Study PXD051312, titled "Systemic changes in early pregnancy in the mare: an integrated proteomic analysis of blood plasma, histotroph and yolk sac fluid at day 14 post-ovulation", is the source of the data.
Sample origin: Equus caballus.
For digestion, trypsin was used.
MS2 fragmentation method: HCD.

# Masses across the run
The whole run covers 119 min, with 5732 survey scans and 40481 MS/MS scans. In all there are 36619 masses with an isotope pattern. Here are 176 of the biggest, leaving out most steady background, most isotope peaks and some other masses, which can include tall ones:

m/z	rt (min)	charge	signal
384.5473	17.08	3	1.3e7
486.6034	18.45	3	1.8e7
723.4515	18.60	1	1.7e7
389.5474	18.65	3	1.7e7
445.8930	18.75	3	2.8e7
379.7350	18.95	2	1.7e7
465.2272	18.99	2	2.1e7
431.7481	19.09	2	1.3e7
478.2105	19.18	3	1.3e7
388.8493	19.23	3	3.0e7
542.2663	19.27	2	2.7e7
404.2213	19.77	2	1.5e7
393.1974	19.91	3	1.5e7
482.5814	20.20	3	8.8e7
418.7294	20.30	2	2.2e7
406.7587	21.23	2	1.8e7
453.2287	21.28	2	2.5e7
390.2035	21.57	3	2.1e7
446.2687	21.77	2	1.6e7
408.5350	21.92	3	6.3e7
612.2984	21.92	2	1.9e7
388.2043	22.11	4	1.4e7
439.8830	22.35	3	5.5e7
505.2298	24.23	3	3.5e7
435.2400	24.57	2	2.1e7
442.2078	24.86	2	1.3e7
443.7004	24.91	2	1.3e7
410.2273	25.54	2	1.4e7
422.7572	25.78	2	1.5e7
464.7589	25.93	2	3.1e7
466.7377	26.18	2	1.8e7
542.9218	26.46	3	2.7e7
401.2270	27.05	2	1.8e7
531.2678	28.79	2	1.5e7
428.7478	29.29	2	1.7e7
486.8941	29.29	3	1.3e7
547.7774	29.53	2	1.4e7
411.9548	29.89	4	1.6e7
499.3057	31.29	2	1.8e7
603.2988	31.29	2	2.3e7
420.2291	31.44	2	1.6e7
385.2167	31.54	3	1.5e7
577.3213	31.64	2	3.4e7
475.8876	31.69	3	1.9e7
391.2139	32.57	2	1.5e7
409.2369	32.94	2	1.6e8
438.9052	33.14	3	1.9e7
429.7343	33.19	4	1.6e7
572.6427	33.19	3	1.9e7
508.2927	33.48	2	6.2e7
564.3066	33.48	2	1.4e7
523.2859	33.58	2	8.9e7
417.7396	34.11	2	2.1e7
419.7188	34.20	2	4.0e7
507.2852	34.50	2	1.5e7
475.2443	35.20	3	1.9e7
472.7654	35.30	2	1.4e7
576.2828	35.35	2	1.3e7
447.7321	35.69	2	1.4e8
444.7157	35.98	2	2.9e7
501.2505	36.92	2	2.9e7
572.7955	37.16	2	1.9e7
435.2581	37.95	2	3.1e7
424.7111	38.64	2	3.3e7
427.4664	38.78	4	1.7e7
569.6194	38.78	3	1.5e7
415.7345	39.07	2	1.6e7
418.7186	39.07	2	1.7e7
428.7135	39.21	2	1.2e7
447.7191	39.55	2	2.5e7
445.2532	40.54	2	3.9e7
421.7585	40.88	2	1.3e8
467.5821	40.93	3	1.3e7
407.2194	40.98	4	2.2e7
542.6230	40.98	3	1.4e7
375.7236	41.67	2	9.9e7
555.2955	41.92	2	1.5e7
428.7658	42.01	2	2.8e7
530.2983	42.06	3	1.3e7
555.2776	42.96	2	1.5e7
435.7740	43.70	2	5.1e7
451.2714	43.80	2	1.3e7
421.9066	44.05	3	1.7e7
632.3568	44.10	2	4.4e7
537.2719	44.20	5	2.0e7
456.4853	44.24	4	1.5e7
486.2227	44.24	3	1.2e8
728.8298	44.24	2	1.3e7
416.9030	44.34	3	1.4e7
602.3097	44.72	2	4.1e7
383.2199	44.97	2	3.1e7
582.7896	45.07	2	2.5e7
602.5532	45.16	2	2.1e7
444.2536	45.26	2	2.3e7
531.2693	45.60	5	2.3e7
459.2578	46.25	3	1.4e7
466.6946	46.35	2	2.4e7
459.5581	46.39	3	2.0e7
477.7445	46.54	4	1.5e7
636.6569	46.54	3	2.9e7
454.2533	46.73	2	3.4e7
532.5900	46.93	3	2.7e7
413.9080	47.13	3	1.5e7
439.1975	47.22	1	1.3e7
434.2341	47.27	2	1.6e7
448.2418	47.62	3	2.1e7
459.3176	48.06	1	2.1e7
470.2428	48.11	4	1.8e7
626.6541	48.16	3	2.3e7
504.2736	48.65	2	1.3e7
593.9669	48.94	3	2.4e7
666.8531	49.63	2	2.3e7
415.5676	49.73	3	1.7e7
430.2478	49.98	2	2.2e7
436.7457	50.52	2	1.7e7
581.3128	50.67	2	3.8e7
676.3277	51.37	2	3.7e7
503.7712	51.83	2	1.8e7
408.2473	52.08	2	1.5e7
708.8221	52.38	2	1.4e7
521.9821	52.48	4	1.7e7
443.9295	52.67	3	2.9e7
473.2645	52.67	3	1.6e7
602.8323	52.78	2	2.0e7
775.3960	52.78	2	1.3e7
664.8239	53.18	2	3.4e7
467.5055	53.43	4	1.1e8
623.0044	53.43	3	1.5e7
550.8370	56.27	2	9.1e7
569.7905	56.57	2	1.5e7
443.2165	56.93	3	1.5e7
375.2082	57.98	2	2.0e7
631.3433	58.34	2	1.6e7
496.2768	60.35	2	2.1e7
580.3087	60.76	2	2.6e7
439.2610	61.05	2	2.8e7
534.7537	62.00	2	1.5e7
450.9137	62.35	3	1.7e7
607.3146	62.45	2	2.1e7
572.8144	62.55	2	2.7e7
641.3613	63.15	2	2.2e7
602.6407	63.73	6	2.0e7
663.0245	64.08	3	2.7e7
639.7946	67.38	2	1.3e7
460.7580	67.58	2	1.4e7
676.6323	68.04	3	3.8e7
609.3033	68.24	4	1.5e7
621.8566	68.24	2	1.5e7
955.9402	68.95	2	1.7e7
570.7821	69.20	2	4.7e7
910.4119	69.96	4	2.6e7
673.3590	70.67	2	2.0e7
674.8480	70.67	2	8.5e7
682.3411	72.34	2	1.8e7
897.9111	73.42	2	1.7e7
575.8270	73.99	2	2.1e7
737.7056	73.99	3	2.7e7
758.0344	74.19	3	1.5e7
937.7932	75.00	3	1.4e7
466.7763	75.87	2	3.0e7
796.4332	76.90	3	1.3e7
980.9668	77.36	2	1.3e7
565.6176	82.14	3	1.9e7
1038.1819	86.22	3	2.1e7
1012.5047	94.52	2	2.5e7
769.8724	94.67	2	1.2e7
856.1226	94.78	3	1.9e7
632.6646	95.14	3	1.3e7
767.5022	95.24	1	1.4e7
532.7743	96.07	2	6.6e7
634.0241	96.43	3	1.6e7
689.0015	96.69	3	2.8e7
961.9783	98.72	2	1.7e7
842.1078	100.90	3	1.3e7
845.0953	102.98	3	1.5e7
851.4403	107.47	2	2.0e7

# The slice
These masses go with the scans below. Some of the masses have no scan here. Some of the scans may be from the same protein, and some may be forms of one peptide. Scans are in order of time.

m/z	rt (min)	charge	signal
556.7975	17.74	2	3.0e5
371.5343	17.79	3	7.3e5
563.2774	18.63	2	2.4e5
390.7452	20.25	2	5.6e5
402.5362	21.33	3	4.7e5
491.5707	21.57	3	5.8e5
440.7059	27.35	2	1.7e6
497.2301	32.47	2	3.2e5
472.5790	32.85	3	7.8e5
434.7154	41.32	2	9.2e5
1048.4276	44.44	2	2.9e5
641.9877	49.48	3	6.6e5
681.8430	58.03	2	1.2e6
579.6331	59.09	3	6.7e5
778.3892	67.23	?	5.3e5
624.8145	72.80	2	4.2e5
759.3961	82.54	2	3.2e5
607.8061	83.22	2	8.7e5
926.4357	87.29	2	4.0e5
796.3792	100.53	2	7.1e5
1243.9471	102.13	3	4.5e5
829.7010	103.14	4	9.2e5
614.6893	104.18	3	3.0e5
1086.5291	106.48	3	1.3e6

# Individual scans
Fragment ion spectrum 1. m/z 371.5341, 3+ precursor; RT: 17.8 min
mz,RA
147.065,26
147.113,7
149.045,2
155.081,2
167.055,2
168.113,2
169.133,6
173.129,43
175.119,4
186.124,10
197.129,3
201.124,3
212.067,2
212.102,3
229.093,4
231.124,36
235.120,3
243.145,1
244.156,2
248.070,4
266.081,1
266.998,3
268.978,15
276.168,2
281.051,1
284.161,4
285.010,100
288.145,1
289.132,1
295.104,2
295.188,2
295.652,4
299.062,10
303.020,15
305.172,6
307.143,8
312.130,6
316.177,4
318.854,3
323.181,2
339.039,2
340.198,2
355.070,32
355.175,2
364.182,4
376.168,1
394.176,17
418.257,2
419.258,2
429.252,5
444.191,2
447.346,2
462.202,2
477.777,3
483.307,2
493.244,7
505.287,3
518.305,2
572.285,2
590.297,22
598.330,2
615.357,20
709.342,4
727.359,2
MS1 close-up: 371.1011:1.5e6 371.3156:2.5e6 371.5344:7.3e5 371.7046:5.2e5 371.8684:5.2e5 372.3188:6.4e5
Sequence: SLGKHPVSC(cam)K
ID confidence: secure
Fragment annotation:
- y1+, 147.11
- a2+, 173.13
- b2+, 201.12
- int PVS, 284.16
- y2-H2O+, 289.13
- y5++, 295.65
- y2+, 307.14
- int GKH, 323.18
- y6-H2O++, 355.18
- y6++, 364.18
- y3-H2O+, 376.17
- y3+, 394.18
- int PVSC(cam), 444.19
- y4+, 493.24
- b5-H2O+, 505.29
- y5-H2O+, 572.29
- y5+, 590.30
- y6-H2O+, 709.34
- y6+, 727.36

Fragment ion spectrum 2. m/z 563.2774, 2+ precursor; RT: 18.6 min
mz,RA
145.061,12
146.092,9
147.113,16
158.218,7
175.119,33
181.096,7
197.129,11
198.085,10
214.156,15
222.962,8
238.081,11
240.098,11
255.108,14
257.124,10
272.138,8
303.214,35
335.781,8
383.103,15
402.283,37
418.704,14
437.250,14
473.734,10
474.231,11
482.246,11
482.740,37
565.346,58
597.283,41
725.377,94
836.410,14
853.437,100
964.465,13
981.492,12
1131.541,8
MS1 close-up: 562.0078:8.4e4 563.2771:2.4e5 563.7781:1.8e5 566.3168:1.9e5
Sequence: GSQQC(cam)YVRK
ID confidence: secure
Fragment annotation:
- b2+, 145.06
- y1+, 147.11
- b3-H2O+, 255.11
- int QQ, 257.12
- y2+, 303.21
- y3+, 402.28
- y6-NH3++, 418.70
- y7-NH3++, 482.74
- y4+, 565.35
- y5+, 725.38
- y6-NH3+, 836.41
- y6+, 853.44
- y7-NH3+, 964.47
- y7+, 981.49

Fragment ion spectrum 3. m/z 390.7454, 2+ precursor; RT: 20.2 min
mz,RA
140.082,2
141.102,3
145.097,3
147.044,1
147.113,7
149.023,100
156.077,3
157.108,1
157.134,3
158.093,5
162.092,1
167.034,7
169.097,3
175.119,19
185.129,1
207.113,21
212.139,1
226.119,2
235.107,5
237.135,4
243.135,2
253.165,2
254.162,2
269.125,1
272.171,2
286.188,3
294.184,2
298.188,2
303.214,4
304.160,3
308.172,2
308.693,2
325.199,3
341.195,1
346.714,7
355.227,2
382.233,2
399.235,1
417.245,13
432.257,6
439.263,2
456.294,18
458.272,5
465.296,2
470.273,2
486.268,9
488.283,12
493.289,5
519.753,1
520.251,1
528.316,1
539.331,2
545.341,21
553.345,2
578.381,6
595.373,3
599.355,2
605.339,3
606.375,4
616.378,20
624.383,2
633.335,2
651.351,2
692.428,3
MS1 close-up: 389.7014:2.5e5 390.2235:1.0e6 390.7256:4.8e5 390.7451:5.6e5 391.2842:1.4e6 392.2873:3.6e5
Sequence: RAPLAPR
ID confidence: favoured
Not ruled out: APRPALR (outside chance)
More than one sequence is compatible with the scan.
Fragment annotation for the leading candidate:
- y1-H2O+, 157.11
- y1-NH3+, 158.09
- y1+, 175.12
- y2-H2O+, 254.16
- y2+, 272.17
- b3-NH3+, 308.17
- b3+, 325.20
- precursor-NH3++, 382.23
- y4-NH3+, 439.26
- y4+, 456.29
- y5+, 553.35
- a6+, 578.38
- b6+, 606.38
- y6+, 624.38

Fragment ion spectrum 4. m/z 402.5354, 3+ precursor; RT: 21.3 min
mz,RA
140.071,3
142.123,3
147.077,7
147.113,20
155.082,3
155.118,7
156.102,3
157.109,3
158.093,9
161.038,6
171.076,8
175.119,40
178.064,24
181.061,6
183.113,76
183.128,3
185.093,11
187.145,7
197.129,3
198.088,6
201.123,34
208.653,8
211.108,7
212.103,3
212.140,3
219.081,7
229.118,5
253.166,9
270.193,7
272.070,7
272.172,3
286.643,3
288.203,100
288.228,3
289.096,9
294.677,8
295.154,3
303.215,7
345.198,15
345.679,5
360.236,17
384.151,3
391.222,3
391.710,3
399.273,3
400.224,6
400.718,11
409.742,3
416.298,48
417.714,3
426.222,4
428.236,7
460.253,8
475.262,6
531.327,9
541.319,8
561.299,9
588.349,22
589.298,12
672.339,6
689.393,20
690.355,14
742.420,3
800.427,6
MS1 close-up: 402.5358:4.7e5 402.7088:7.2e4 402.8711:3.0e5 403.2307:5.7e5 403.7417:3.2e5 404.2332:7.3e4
Sequence: EVC(cam)QTGDLRK
ID confidence: secure
Fragment annotation:
- y1+, 147.11
- a2+, 201.12
- y3++, 208.65
- b2-H2O+, 211.11
- b2+, 229.12
- y5++, 294.68
- y2+, 303.22
- y6++, 345.20
- y3-NH3+, 399.27
- y7-H2O++, 400.22
- y7-NH3++, 400.72
- y3+, 416.30
- y4+, 531.33
- y5+, 588.35
- y6+, 689.39
- y7-NH3+, 800.43

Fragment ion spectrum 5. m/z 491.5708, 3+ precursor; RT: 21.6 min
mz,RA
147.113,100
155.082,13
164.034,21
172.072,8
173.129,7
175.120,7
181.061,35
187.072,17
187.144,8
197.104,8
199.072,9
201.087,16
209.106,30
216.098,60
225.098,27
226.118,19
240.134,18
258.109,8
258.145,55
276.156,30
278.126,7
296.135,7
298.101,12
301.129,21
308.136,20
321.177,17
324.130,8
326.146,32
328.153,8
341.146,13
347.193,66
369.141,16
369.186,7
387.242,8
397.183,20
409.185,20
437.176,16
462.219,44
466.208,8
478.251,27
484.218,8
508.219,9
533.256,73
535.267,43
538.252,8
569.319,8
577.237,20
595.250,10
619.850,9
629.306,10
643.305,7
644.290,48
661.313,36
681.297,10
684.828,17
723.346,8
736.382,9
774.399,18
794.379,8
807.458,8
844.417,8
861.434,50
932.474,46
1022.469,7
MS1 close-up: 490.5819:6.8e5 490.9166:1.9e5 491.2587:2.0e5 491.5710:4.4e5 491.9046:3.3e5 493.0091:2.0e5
Sequence: SQTSHASLQADAEK
ID confidence: favoured
Fragment annotation:
- y1+, 147.11
- int AD, 187.07
- int SH-CO, 197.10
- b2-NH3+, 199.07
- int AE, 201.09
- int HA, 209.11
- b2+, 216.10
- int SH, 225.10
- int ADA, 258.11
- y2-H2O+, 258.15
- y2+, 276.16
- int SHA-H2O, 278.13
- int SHA, 296.14
- int TSH-H2O, 308.14
- int TSH, 326.15
- y3+, 347.19
- int TSHA, 397.18
- y4+, 462.22
- y5+, 533.26
- y10++, 535.27
- b6-NH3+, 595.25
- y12++, 629.31
- y6-H2O+, 643.31
- y6-NH3+, 644.29
- y6+, 661.31
- b7-H2O+, 681.30
- y13-NH3++, 684.83
- y7+, 774.40
- b8-H2O+, 794.38
- y8+, 861.43
- y9+, 932.47

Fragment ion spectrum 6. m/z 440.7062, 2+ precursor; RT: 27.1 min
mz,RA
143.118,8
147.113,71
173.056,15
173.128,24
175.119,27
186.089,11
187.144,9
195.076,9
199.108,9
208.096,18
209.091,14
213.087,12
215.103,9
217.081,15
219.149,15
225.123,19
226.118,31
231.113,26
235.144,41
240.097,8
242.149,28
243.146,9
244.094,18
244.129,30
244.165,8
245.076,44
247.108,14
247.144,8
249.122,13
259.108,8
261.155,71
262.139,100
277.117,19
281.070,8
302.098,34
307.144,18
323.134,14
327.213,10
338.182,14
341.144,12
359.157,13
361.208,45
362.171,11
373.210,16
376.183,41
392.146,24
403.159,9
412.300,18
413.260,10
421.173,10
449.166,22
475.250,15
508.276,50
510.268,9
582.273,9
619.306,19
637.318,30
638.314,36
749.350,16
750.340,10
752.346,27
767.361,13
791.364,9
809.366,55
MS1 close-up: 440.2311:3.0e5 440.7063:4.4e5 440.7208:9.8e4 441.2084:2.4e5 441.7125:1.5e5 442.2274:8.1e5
Sequence: AGDEFVDK
ID confidence: secure
Fragment annotation:
- y1+, 147.11
- b3+, 244.09
- y2-H2O+, 244.13
- y2+, 262.14
- int GDE, 302.10
- y3+, 361.21
- int FVD, 362.17
- int DEF, 392.15
- int GDEF, 449.17
- y4+, 508.28
- y5-H2O+, 619.31
- y5+, 637.32
- y6+, 752.35
- y7-H2O+, 791.36
- y7+, 809.37

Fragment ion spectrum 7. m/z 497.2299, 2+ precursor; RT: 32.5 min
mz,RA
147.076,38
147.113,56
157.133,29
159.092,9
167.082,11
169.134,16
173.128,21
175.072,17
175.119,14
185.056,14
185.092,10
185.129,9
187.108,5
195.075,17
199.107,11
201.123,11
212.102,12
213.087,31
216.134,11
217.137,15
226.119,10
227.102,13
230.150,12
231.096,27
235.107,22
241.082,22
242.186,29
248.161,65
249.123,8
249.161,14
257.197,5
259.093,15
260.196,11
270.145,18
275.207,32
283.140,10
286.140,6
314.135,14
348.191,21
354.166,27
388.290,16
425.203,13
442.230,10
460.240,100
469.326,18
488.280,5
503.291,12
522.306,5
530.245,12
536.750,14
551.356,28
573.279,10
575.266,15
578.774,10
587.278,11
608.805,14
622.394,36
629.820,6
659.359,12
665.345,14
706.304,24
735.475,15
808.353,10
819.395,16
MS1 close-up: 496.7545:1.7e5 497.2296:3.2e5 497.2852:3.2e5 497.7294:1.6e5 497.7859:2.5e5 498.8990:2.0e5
Sequence: SSLMDPDTK
ID confidence: secure
Fragment annotation:
- a2+, 147.08
- y1+, 147.11
- b2+, 175.07
- y2-H2O+, 230.15
- y2+, 248.16
- b3-H2O+, 270.15
- int PDT, 314.14
- y4-H2O+, 442.23
- y4+, 460.24
- y5+, 575.27
- y6+, 706.30
- y7+, 819.40

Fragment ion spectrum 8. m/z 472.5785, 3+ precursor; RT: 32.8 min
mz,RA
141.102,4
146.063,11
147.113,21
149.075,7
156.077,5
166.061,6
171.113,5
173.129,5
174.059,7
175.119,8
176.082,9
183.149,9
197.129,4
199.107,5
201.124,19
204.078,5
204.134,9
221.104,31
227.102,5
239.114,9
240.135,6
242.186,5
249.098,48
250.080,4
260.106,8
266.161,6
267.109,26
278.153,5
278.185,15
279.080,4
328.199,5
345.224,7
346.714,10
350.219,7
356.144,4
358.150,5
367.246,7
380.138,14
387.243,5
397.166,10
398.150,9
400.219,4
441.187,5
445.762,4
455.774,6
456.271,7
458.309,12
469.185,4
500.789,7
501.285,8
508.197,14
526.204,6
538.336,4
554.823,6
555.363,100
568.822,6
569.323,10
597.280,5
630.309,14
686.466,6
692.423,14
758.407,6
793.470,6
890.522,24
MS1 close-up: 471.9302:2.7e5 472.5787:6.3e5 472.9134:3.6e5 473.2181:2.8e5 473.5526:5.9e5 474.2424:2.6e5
Sequence: not identified

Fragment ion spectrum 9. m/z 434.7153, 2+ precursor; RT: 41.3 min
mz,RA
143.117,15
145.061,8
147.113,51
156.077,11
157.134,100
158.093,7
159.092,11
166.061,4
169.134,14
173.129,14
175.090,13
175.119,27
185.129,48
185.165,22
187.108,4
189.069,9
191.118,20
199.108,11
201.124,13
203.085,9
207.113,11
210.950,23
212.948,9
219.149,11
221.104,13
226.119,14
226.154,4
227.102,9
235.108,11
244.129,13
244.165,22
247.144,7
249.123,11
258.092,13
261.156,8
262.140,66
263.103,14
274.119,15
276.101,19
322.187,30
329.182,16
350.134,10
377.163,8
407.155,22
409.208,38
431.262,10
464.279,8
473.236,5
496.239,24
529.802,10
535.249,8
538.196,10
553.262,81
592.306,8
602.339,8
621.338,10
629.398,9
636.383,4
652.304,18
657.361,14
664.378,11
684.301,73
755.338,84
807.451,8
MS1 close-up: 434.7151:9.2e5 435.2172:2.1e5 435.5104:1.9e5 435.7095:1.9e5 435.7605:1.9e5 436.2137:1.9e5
Sequence: IAMGSFDK
ID confidence: secure
Fragment annotation:
- int GS, 145.06
- y1+, 147.11
- a2+, 157.13
- int AM-CO, 175.09
- b2+, 185.13
- int MG, 189.07
- int AM, 203.09
- int SF-CO, 207.11
- int SF, 235.11
- y2-H2O+, 244.13
- int MGS-H2O, 258.09
- y2+, 262.14
- int FD, 263.10
- int MGS, 276.10
- int SFD, 350.13
- int GSFD, 407.16
- y3+, 409.21
- y4+, 496.24
- y5-H2O+, 535.25
- y5+, 553.26
- y6+, 684.30
- y7+, 755.34

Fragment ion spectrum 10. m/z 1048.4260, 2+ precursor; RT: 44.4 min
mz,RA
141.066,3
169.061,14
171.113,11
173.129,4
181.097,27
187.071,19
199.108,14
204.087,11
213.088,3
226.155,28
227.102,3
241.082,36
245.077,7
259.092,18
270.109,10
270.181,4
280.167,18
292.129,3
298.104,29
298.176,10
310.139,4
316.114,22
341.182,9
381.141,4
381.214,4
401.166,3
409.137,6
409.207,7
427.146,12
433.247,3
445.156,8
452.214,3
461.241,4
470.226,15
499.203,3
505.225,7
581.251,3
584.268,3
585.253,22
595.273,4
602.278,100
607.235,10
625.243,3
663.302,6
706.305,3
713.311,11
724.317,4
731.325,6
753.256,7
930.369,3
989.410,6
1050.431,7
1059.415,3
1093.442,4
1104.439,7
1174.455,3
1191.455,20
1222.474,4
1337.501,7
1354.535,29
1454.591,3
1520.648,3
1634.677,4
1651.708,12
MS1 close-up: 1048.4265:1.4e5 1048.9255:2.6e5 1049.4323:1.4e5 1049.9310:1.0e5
Sequence: EGEEPTVYSDEEEPKDEN
ID confidence: secure
Fragment annotation:
- b2-H2O+, 169.06
- int PT-CO, 171.11
- int PT-H2O, 181.10
- b2+, 187.07
- int PT, 199.11
- int PK, 226.16
- int EP, 227.10
- int EE-H2O, 241.08
- y2-NH3+, 245.08
- int EE, 259.09
- int PTV-H2O, 280.17
- b3-H2O+, 298.10
- int PTV, 298.18
- b3+, 316.11
- int PKD, 341.18
- b4-H2O+, 427.15
- b4+, 445.16
- int PTVY, 461.24
- int EPKD, 470.23
- y4+, 505.23
- y5-H2O+, 584.27
- y5-NH3+, 585.25
- y5+, 602.28
- b6-H2O+, 625.24
- int PTVYSD, 663.30
- y6-H2O+, 713.31
- b7-H2O+, 724.32
- y6+, 731.33
- y8+, 989.41
- y9+, 1104.44
- y10-NH3+, 1174.46
- y10+, 1191.46
- y11-NH3+, 1337.50
- y11+, 1354.54
- y14-NH3+, 1634.68
- y14+, 1651.71

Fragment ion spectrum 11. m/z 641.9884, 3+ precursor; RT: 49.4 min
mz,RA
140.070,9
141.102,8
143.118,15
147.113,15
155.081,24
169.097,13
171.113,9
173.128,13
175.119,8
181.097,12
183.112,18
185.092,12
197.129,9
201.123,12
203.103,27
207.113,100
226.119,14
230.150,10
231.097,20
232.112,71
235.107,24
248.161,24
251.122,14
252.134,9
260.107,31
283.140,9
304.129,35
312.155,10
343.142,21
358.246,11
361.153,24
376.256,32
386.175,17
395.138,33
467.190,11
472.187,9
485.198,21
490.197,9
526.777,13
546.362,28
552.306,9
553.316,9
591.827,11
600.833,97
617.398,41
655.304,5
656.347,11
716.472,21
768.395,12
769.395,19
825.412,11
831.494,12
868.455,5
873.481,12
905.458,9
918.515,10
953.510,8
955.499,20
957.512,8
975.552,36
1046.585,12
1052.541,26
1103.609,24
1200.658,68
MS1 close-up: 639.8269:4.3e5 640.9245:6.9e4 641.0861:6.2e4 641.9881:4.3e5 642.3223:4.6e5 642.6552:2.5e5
Sequence: AYC(cam)VTEPGAGSDVAGIKTK
ID confidence: secure
Fragment annotation:
- int VA-CO, 143.12
- y1+, 147.11
- int PG, 155.08
- int VA, 171.11
- int VT-CO, 173.13
- int VT-H2O, 183.11
- int VT, 201.12
- int TE-CO, 203.10
- a2+, 207.11
- int PGA, 226.12
- y2-H2O+, 230.15
- int TE, 231.10
- int C(cam)V-CO, 232.11
- b2+, 235.11
- y2+, 248.16
- int C(cam)V, 260.11
- int PGAG, 283.14
- int C(cam)VT-H2O, 343.14
- y3-H2O+, 358.25
- int C(cam)VT, 361.15
- y3+, 376.26
- b3+, 395.14
- int PGAGSD, 485.20
- int C(cam)VTE, 490.20
- y5+, 546.36
- y12++, 552.31
- y13-H2O++, 591.83
- y13++, 600.83
- y6+, 617.40
- y14-H2O++, 656.35
- y7+, 716.47
- y8+, 831.49
- y10+, 975.55
- y11+, 1046.59
- y12+, 1103.61
- y13+, 1200.66

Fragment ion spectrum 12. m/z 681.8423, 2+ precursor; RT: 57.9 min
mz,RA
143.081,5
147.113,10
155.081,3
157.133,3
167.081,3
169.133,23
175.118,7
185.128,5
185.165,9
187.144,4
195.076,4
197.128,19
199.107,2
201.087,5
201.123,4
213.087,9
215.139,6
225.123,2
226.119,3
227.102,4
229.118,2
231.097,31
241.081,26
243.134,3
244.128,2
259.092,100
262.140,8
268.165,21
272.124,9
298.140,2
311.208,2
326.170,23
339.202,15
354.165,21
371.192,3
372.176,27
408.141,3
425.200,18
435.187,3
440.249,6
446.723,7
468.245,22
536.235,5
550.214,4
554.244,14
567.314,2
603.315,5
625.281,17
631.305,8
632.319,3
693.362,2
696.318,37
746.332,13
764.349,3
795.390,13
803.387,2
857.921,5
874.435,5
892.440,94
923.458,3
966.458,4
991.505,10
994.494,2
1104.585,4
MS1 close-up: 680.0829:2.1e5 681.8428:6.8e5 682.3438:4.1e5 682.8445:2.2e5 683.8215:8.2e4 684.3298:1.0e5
Sequence: EEIVPVAAEYDK
ID confidence: secure
Fragment annotation:
- int AA, 143.08
- y1+, 147.11
- int VP-CO, 169.13
- int VP, 197.13
- int AE, 201.09
- int EI-CO, 215.14
- int EI-H2O, 225.12
- a2+, 231.10
- b2-H2O+, 241.08
- int EI, 243.13
- y2-H2O+, 244.13
- b2+, 259.09
- y2+, 262.14
- int PVA, 268.17
- int AAE, 272.12
- int PVAA, 339.20
- b3-H2O+, 354.17
- int VAAE, 371.19
- b3+, 372.18
- int EYD, 408.14
- y3+, 425.20
- int AAEY, 435.19
- y8++, 446.72
- int PVAAE, 468.25
- y4-H2O+, 536.24
- y4+, 554.24
- y5+, 625.28
- int PVAAEY, 631.31
- y6+, 696.32
- y7+, 795.39
- y8-H2O+, 874.44
- y8+, 892.44
- y9+, 991.51
- y10+, 1104.59

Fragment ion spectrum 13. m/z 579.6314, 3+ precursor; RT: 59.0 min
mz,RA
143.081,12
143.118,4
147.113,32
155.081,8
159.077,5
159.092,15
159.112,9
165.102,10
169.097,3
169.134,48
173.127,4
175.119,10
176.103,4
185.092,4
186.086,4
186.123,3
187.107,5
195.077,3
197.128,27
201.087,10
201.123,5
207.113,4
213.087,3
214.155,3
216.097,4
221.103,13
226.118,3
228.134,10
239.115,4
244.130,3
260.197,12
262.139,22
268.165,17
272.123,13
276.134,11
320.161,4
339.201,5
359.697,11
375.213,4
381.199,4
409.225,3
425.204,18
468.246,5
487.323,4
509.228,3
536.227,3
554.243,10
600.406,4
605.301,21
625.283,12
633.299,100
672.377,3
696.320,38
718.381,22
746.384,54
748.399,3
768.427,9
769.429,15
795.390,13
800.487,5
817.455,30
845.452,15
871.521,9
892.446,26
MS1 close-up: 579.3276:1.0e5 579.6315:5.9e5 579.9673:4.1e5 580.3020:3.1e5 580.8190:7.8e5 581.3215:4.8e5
Against scan 12, this peptide measures about 374.20 Da heavier. The peaks in common include scan 12's y1+, y2+, y3+, y4+, y5+, y6+, y7+ and y8+. Shifted by that mass: that scan's b2+ to 633.30 (b5+ here), b3+ to 746.38 (b6+ here).
Sequence: FAREEIVPVAAEYDK
ID confidence: secure
Fragment annotation:
- int AA, 143.08
- y1+, 147.11
- int VP-CO, 169.13
- int VP, 197.13
- int AE, 201.09
- y2-H2O+, 244.13
- y2+, 262.14
- int PVA, 268.17
- int AAE, 272.12
- int PVAA, 339.20
- b3+, 375.21
- y3+, 425.20
- int PVAAE, 468.25
- y4+, 554.24
- a5+, 605.30
- y5+, 625.28
- b5+, 633.30
- y6+, 696.32
- b6+, 746.38
- y7+, 795.39
- a7+, 817.46
- b7+, 845.45
- y8+, 892.45

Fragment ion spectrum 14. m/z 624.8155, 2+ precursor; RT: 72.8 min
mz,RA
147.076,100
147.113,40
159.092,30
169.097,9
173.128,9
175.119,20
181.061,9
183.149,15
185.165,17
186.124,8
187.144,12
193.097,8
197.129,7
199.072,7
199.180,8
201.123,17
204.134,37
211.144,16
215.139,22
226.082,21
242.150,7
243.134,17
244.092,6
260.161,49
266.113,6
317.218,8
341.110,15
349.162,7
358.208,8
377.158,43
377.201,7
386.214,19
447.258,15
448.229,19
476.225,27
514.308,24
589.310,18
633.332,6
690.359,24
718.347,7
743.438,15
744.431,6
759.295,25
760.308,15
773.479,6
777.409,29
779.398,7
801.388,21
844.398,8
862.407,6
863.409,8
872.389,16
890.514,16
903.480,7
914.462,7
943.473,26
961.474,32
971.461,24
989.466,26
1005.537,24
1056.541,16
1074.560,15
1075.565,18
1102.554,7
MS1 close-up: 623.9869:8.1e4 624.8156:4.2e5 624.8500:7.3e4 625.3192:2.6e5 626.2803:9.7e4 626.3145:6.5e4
Sequence: ENDFDRLVLQ
ID confidence: secure
Fragment annotation:
- y1+, 147.08
- b2-H2O+, 226.08
- y2-H2O+, 242.15
- y2-NH3+, 243.13
- b2+, 244.09
- y2+, 260.16
- b3-H2O+, 341.11
- y6+, 743.44
- b7-H2O+, 872.39
- y7+, 890.51
- a8+, 961.47
- b8-H2O+, 971.46
- b8+, 989.47
- y8+, 1005.54
- a9+, 1074.56
- a9+ isotope, 1075.57
- b9+, 1102.55

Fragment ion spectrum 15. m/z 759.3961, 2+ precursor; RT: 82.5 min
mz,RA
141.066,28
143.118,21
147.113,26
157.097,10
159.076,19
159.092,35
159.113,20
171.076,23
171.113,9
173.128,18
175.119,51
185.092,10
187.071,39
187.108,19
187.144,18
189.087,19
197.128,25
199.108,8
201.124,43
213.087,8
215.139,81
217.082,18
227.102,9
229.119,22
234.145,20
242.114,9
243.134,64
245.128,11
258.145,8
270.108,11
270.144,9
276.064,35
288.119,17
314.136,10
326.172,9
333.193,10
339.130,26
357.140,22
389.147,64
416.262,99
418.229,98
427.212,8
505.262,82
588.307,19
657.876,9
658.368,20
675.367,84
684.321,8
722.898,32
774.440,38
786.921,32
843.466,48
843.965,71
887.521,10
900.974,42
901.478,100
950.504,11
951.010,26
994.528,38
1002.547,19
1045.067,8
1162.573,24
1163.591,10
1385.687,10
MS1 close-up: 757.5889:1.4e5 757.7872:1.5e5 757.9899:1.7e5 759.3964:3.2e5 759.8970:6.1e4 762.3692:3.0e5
Sequence: ELLC(cam)DLVGISPSSK
ID confidence: secure
Fragment annotation:
- y1+, 147.11
- a2+, 215.14
- y2+, 234.15
- b2+, 243.13
- int GIS, 258.15
- int LC(cam)D, 389.15
- y4+, 418.23
- y5+, 505.26
- y7+, 675.37
- y8+, 774.44
- y9+, 887.52
- y10+, 1002.55
- y11+, 1162.57

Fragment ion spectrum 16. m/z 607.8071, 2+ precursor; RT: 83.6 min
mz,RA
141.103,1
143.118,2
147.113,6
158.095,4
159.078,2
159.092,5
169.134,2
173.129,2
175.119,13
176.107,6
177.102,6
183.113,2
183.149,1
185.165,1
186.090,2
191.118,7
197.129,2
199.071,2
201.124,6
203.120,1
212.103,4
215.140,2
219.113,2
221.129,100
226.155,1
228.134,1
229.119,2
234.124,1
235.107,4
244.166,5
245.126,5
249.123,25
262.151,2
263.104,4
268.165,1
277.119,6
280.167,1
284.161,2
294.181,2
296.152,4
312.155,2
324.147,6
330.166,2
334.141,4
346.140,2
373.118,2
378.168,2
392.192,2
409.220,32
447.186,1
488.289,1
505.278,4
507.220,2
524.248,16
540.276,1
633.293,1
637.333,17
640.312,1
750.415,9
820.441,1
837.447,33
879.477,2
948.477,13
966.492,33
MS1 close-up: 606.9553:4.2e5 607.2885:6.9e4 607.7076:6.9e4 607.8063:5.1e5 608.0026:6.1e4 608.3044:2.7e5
Sequence: TFESLIDFSR
ID confidence: secure
Fragment annotation:
- y1-NH3+, 158.10
- int SL-CO, 173.13
- y1+, 175.12
- int SL-H2O, 183.11
- int SL, 201.12
- a2+, 221.13
- int ID, 229.12
- int FS, 235.11
- y2-NH3+, 245.13
- b2+, 249.12
- y2+, 262.15
- int DF, 263.10
- int FE, 277.12
- int ESL-H2O, 312.16
- int ESL, 330.17
- b3+, 378.17
- y3-NH3+, 392.19
- y3+, 409.22
- b4-H2O+, 447.19
- y4-NH3+, 507.22
- y4+, 524.25
- y5+, 637.33
- y6+, 750.42
- y7+, 837.45
- y8-H2O+, 948.48
- y8+, 966.49

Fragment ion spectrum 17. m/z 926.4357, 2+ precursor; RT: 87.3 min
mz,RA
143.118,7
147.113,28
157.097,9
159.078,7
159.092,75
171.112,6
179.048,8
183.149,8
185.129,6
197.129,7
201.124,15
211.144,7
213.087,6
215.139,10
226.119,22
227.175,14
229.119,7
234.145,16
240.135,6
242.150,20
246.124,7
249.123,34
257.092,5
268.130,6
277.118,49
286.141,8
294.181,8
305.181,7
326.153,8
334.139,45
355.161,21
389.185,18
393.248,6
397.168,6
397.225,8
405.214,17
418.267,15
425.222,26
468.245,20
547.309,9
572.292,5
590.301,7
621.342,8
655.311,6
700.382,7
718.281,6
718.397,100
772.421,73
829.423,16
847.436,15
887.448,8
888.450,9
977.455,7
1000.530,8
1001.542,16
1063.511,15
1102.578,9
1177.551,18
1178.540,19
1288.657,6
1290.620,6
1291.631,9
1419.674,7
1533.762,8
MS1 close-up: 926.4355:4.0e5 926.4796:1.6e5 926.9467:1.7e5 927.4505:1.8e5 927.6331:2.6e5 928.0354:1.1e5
Sequence: WSSSDWTLDPQELASK selected as M+2
ID confidence: secure
Fragment annotation:
- y1+, 147.11
- imm(W), 159.09
- y2+, 234.15
- a2+, 246.12
- y3+, 305.18
- int PQE, 355.16
- y4+, 418.27
- int PQEL, 468.25
- y5+, 547.31
- y7+, 772.42
- y8+, 887.45
- y8+ isotope, 888.45
- y9+, 1000.53
- y9+ isotope, 1001.54

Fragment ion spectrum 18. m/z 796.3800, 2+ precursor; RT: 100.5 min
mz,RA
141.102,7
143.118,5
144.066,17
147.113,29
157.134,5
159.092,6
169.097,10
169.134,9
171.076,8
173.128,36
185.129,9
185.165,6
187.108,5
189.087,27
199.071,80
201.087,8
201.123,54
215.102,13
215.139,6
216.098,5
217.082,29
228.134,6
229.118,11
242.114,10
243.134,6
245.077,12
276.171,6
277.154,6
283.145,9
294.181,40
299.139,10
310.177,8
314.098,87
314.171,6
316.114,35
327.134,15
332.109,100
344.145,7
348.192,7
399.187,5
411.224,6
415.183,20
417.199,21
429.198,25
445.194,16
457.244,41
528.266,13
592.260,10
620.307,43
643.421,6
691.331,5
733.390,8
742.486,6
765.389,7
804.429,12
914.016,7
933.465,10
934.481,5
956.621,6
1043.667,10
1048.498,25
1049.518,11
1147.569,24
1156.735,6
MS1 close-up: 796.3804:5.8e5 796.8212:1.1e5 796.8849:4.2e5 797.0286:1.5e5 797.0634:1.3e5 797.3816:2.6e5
Sequence: DTDIVDEAIYYFK
ID confidence: secure
Fragment annotation:
- y1+, 147.11
- int AI-CO, 157.13
- int AI, 185.13
- int VD-CO, 187.11
- a2+, 189.09
- b2-H2O+, 199.07
- int EA, 201.09
- int DI-CO, 201.12
- int VD, 215.10
- b2+, 217.08
- int DI, 229.12
- int DE, 245.08
- y2-H2O+, 276.17
- y2-NH3+, 277.15
- y2+, 294.18
- int YY-CO, 299.14
- b3-H2O+, 314.10
- int EAI, 314.17
- int DEA, 316.11
- int YY, 327.13
- b3+, 332.11
- int VDE, 344.15
- int AIY, 348.19
- int VDEA, 415.18
- a4+, 417.20
- int DEAI, 429.20
- b4+, 445.19
- y3+, 457.24
- y4+, 620.31
- y5+, 733.39
- y6+, 804.43
- y7+, 933.47
- y8+, 1048.50
- y9+, 1147.57

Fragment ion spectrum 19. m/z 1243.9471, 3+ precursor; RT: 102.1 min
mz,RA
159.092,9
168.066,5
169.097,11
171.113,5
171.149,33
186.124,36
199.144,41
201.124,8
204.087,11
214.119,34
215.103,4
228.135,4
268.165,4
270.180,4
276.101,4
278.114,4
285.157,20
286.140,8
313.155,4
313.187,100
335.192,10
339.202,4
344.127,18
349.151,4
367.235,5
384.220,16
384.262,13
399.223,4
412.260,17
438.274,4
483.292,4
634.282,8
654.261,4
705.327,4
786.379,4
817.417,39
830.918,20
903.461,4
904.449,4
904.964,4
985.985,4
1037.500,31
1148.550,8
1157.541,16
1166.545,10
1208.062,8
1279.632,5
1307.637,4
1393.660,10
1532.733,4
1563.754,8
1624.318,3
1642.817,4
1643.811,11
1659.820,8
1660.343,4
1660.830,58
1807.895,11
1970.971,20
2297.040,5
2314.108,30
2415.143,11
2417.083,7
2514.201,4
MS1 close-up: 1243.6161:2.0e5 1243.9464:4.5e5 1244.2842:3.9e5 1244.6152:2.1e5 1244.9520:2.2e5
Sequence: VVNVAGGGSFLDVVTPMDYFPGLNLEGYPNRDSTK selected as M+1
ID confidence: secure
Fragment annotation:
- y3-H2O++, 159.09
- int VA, 171.11
- a2+, 171.15
- int VN-CO, 186.12
- b2+, 199.14
- int VT, 201.12
- int VN, 214.12
- int DV, 215.10
- int LN, 228.14
- int PGL, 268.17
- int NVA, 285.16
- b3+, 313.19
- y3+, 335.19
- int PMD, 344.13
- int GGSF, 349.15
- a4+, 384.26
- b4+, 412.26
- b5+, 483.29
- int PMDYF, 654.26
- y7+, 817.42
- y15++, 830.92
- y16++, 904.45
- y17++, 985.99
- y9+, 1037.50
- y20++, 1157.54
- y10+, 1166.55
- y21++, 1208.06
- y11+, 1279.63
- y12+, 1393.66
- y15-H2O+, 1642.82
- y15-NH3+, 1643.81
- y15+, 1660.83
- y16+, 1807.90
- y17+, 1970.97
- y20-NH3+, 2297.04
- y20+, 2314.11
- y21+, 2415.14
- y22+, 2514.20

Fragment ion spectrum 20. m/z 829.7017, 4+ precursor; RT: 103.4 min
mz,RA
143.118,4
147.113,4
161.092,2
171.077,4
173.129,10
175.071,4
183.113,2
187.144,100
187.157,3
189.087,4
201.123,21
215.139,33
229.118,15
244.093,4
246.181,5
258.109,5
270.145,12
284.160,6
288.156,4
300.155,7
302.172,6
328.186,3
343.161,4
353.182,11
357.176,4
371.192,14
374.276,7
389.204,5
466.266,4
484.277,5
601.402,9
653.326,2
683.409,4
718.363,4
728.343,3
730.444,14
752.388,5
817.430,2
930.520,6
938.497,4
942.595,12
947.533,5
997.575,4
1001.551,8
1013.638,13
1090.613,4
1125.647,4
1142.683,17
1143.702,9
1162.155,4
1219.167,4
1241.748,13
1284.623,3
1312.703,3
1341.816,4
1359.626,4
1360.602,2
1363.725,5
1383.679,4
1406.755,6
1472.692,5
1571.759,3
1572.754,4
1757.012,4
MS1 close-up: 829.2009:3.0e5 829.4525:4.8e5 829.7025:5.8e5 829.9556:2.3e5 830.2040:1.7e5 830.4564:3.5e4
Sequence: TLSSISTSTDAASVVHSTDLVVEAIVENLKVK selected as M+2
ID confidence: secure
Fragment annotation:
- y1+, 147.11
- int ST-CO, 161.09
- int ST-H2O, 171.08
- int LS-CO, 173.13
- int SS, 175.07
- int LS-H2O, 183.11
- a2+, 187.14
- int ST, 189.09
- int LS, 201.12
- b2+, 215.14
- int DL, 229.12
- int EN, 244.09
- y2+, 246.18
- int DAA, 258.11
- int LSS-H2O, 270.15
- b3-H2O+, 284.16
- int LSS, 288.16
- int VEA, 300.16
- b3+, 302.17
- int DLV, 328.19
- int VEN, 343.16
- int ENL, 357.18
- b4-H2O+, 371.19
- y3+, 374.28
- b4+, 389.20
- b5-H2O+, 484.28
- y5+, 601.40
- y6+, 730.44
- y8+, 942.60
- y17++, 947.53
- y9+, 1013.64
- y21++, 1125.65
- y10+, 1142.68
- y11+, 1241.75
- y25++, 1312.70
- y27++, 1406.76
- y16+, 1757.01

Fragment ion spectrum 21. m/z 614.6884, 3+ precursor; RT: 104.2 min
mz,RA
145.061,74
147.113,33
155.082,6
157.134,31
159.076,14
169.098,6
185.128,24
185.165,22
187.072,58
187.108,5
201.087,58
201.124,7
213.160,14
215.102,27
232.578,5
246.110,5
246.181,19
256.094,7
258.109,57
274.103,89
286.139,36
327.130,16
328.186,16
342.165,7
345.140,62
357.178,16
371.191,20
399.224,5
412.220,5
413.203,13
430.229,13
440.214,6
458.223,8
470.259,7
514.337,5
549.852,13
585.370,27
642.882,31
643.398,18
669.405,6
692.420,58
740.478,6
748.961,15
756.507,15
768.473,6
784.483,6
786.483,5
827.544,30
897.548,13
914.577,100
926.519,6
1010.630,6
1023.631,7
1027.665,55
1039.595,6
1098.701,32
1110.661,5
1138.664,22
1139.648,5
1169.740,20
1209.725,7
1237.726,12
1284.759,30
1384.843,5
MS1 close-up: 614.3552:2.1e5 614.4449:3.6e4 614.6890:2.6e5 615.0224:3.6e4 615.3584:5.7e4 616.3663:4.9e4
Sequence: no confident match
Part of the spectrum fits: SGEAIVDAALSALRQLVK (3+), giving b2+ 145.06, y1+ 147.11, y2+ 246.18, b3+ 274.10, b4+ 345.14, b5+ 458.22, y6+ 756.51, y7+ 827.54, y8+ 914.58, y9+ 1027.67, y10+ 1098.70, y11+ 1169.74, y12+ 1284.76

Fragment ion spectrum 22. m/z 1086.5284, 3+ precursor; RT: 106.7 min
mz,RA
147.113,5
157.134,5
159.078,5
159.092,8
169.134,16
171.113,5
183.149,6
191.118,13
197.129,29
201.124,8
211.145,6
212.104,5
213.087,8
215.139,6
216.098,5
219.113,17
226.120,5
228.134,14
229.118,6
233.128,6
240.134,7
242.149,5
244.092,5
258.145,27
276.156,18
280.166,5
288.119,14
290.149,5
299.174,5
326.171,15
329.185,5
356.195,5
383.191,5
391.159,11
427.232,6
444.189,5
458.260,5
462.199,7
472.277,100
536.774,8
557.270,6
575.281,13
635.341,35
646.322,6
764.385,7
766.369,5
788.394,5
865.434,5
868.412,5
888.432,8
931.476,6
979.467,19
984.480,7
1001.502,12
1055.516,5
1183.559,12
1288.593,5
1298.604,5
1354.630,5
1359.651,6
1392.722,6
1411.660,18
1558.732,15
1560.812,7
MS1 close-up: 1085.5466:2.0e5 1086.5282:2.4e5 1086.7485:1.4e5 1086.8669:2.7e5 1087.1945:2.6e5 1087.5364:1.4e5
Sequence: AFAGDIANQLATDAVQIFGGNGFNTEYPVEK
ID confidence: secure
Fragment annotation:
- y1+, 147.11
- int PV-CO, 169.13
- int AV, 171.11
- a2+, 191.12
- int PV, 197.13
- int DI-CO, 201.12
- int NT, 216.10
- b2+, 219.11
- int VQ, 228.13
- int DI, 229.12
- int QL, 242.15
- int AGD, 244.09
- y2-H2O+, 258.15
- y2+, 276.16
- int ATD, 288.12
- b3+, 290.15
- int IAN, 299.17
- int PVE, 326.17
- int NQL, 356.20
- int FAGD, 391.16
- int IANQ, 427.23
- b5-H2O+, 444.19
- b5+, 462.20
- y4+, 472.28
- b6-H2O+, 557.27
- b6+, 575.28
- y5+, 635.34
- b7+, 646.32
- y6+, 764.39
- y7+, 865.43
- b9+, 888.43
- y8+, 979.47
- b10-NH3+, 984.48
- b10+, 1001.50
- b11-NH3+, 1055.52
- y10+, 1183.56
- y12+, 1354.63
- b14+, 1359.65
- y13+, 1411.66
- y14+, 1558.73

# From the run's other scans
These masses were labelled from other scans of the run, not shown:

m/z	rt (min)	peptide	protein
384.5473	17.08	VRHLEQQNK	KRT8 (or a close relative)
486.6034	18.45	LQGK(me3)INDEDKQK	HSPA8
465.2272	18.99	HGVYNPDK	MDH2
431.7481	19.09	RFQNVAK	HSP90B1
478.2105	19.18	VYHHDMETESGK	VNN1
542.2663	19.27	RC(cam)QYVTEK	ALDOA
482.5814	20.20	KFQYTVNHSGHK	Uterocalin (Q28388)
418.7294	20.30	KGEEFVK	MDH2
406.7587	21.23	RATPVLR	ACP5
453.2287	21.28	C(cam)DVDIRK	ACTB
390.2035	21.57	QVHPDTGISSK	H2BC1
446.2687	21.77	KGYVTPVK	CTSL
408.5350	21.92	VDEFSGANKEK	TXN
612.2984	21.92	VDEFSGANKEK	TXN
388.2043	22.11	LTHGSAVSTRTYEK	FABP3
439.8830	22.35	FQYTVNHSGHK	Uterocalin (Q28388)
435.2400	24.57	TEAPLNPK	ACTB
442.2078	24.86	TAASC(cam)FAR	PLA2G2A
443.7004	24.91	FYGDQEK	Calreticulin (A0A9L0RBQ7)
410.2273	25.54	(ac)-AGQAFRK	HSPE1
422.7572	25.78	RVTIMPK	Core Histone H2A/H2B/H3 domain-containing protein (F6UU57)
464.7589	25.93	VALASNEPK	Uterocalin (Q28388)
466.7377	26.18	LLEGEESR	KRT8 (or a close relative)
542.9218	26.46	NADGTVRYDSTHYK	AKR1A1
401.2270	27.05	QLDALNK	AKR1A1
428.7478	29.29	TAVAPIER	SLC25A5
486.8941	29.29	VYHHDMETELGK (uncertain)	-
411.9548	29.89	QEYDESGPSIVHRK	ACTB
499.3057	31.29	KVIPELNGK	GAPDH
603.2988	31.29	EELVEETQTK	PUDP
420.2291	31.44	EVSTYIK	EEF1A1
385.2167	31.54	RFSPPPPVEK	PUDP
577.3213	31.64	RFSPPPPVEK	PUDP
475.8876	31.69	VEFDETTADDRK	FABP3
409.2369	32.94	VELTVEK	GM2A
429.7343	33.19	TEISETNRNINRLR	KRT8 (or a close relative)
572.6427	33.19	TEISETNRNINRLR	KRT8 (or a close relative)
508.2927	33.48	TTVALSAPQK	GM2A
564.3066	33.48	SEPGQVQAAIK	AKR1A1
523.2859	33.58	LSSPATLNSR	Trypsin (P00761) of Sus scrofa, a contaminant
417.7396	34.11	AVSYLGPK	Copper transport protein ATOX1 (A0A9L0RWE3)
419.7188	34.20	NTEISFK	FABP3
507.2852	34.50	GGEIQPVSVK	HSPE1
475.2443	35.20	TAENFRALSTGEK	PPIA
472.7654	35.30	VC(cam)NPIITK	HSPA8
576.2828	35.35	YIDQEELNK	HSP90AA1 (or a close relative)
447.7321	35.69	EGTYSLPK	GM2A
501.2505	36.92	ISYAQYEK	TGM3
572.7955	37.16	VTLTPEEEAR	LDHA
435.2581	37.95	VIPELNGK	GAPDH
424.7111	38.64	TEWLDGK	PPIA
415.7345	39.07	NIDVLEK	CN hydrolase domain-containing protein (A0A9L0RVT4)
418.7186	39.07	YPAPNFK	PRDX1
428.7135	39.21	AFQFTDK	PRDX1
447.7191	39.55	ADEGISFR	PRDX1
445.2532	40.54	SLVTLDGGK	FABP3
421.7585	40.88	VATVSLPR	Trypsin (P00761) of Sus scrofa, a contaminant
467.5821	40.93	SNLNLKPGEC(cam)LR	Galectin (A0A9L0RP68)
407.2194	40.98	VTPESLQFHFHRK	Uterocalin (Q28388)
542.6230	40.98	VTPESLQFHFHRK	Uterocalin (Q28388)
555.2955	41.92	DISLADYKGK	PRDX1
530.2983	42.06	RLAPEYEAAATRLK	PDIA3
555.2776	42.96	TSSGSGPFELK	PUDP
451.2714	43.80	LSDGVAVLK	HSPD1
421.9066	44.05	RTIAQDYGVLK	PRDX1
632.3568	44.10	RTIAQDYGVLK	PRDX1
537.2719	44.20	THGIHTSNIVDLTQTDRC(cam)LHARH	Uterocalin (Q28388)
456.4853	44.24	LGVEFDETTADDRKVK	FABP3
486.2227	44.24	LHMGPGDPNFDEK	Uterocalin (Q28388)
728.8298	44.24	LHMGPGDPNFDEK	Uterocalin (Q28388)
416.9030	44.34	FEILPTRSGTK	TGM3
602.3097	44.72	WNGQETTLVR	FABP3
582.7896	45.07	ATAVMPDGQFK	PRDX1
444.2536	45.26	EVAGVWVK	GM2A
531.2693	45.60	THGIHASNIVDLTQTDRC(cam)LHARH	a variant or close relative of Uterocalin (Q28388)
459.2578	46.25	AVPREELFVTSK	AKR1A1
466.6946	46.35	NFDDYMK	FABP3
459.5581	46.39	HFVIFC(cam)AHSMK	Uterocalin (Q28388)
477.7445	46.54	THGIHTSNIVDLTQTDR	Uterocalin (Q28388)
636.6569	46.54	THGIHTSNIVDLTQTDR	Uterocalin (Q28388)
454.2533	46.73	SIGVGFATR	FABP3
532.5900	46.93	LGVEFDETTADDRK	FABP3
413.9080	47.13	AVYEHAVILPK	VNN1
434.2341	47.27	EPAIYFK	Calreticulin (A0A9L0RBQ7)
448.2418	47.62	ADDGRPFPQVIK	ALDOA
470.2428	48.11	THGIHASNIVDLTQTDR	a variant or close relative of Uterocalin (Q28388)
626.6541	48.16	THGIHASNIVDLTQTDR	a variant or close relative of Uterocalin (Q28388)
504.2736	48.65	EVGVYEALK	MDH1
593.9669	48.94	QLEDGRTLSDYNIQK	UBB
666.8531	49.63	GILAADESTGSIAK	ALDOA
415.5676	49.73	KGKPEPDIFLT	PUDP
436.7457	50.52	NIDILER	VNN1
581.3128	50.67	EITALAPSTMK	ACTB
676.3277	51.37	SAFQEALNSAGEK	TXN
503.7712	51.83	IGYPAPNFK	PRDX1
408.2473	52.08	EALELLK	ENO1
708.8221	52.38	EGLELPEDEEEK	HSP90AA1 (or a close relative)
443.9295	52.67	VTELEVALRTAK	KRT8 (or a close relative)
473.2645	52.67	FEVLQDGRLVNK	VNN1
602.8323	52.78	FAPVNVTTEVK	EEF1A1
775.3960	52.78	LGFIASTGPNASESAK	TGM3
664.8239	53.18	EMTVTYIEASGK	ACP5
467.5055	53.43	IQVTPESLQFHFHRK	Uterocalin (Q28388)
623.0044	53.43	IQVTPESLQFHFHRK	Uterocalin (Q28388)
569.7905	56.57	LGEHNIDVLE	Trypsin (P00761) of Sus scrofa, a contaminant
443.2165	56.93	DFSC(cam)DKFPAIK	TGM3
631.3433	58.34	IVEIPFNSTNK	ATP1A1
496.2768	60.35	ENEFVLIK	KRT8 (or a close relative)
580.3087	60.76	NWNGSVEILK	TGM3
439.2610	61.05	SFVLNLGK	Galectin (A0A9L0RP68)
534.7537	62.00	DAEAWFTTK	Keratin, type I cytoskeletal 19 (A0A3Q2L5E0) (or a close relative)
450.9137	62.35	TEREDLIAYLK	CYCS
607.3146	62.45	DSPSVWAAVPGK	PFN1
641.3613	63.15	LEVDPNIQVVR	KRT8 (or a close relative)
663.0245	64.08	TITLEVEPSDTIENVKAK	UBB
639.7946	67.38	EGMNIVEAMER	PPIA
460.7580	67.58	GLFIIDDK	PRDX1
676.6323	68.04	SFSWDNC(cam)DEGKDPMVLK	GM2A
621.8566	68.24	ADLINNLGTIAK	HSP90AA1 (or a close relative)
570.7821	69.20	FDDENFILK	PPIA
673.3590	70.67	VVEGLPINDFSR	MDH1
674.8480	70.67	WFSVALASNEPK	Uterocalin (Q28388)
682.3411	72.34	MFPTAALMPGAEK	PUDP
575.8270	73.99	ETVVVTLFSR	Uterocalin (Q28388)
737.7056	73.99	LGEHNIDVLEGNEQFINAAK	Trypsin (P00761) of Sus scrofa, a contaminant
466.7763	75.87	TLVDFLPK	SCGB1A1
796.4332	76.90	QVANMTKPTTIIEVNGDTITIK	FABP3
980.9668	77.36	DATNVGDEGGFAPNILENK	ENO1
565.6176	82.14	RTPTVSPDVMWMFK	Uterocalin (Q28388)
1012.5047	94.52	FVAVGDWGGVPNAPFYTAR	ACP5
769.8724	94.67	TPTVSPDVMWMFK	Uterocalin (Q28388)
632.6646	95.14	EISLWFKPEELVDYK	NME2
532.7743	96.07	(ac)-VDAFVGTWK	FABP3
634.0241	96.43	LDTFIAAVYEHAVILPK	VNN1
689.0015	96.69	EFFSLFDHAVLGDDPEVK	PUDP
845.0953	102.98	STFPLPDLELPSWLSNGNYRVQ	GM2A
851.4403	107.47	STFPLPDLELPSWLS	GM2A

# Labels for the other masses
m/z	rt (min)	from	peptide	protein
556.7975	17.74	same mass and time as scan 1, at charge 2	SLGKHPVSC(cam)K	HADH
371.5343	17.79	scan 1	SLGKHPVSC(cam)K	HADH
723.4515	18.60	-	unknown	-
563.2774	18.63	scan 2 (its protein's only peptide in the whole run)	GSQQC(cam)YVRK	Uncharacterized protein (A0A9L0SPJ1) (rests on one peptide)
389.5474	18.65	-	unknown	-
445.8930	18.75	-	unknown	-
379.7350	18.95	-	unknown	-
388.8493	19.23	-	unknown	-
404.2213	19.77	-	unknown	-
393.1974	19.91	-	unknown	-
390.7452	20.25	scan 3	RAPLAPR (uncertain)	AASS, if the peptide is right
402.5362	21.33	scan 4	EVC(cam)QTGDLRK	AASS
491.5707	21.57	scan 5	SQTSHASLQADAEK (uncertain)	-
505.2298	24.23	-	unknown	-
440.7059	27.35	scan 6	AGDEFVDK	HADH
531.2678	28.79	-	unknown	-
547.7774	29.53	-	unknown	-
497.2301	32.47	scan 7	SSLMDPDTK	ARPC3
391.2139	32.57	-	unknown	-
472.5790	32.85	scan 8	unknown	-
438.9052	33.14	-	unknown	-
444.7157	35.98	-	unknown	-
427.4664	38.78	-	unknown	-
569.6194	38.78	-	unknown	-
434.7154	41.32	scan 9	IAMGSFDK	ACADM
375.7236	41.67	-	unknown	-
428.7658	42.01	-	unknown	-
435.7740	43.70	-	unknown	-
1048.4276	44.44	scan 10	EGEEPTVYSDEEEPKDEN	PGRMC1
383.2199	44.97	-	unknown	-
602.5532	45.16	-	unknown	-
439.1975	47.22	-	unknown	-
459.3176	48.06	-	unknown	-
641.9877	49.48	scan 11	AYC(cam)VTEPGAGSDVAGIKTK	ACADM
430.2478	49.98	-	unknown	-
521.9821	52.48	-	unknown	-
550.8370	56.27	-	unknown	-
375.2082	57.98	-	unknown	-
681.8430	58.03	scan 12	EEIVPVAAEYDK	ACADM
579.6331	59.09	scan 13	FAREEIVPVAAEYDK	ACADM
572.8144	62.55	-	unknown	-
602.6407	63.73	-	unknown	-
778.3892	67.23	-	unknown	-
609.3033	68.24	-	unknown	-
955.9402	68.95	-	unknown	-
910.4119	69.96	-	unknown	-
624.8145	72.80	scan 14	ENDFDRLVLQ	COPE
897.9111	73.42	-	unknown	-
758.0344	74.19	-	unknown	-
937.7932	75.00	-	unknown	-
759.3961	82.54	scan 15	ELLC(cam)DLVGISPSSK	AASS
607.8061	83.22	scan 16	TFESLIDFSR	HADH
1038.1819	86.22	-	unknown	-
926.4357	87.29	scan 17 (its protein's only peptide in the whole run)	WSSSDWTLDPQELASK selected as M+2	KYAT3 (rests on one peptide)
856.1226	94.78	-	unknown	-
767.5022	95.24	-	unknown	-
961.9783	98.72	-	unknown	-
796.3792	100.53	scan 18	DTDIVDEAIYYFK	ARPC3
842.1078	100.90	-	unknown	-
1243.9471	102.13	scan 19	VVNVAGGGSFLDVVTPMDYFPGLNLEGYPNRDSTK selected as M+1	AASS
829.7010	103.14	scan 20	TLSSISTSTDAASVVHSTDLVVEAIVENLKVK selected as M+2	HADH
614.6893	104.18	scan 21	unknown	-
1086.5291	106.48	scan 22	AFAGDIANQLATDAVQIFGGNGFNTEYPVEK	ACADM

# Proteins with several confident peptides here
- Scans 1, 6, 16 and 20: 4 peptides of Hydroxyacyl-coenzyme A dehydrogenase, mitochondrial (HADH, A0A9L0SG04). These scans cover residues 68-107 and 173-192 of its 294 residues.
- Scans 4, 15 and 19: 3 peptides of Alpha-aminoadipic semialdehyde synthase, mitochondrial (AASS, F6Q1I3). These scans cover residues 259-268, 681-715 and 770-783 of its 933 residues. Scan 3 may belong here too.
- Scans 7 and 18: 2 peptides of Actin-related protein 2/3 complex subunit 3 (ARPC3, F6WE31). These scans cover residues 6-14 and 38-50 of its 195 residues.
- Scans 9, 11, 12, 13 and 22: 5 peptides of Medium-chain specific acyl-CoA dehydrogenase, mitochondrial (ACADM, A0A3Q2H5D7). These scans cover residues 60-74, 162-180, 277-284 and 364-394 of its 426 residues.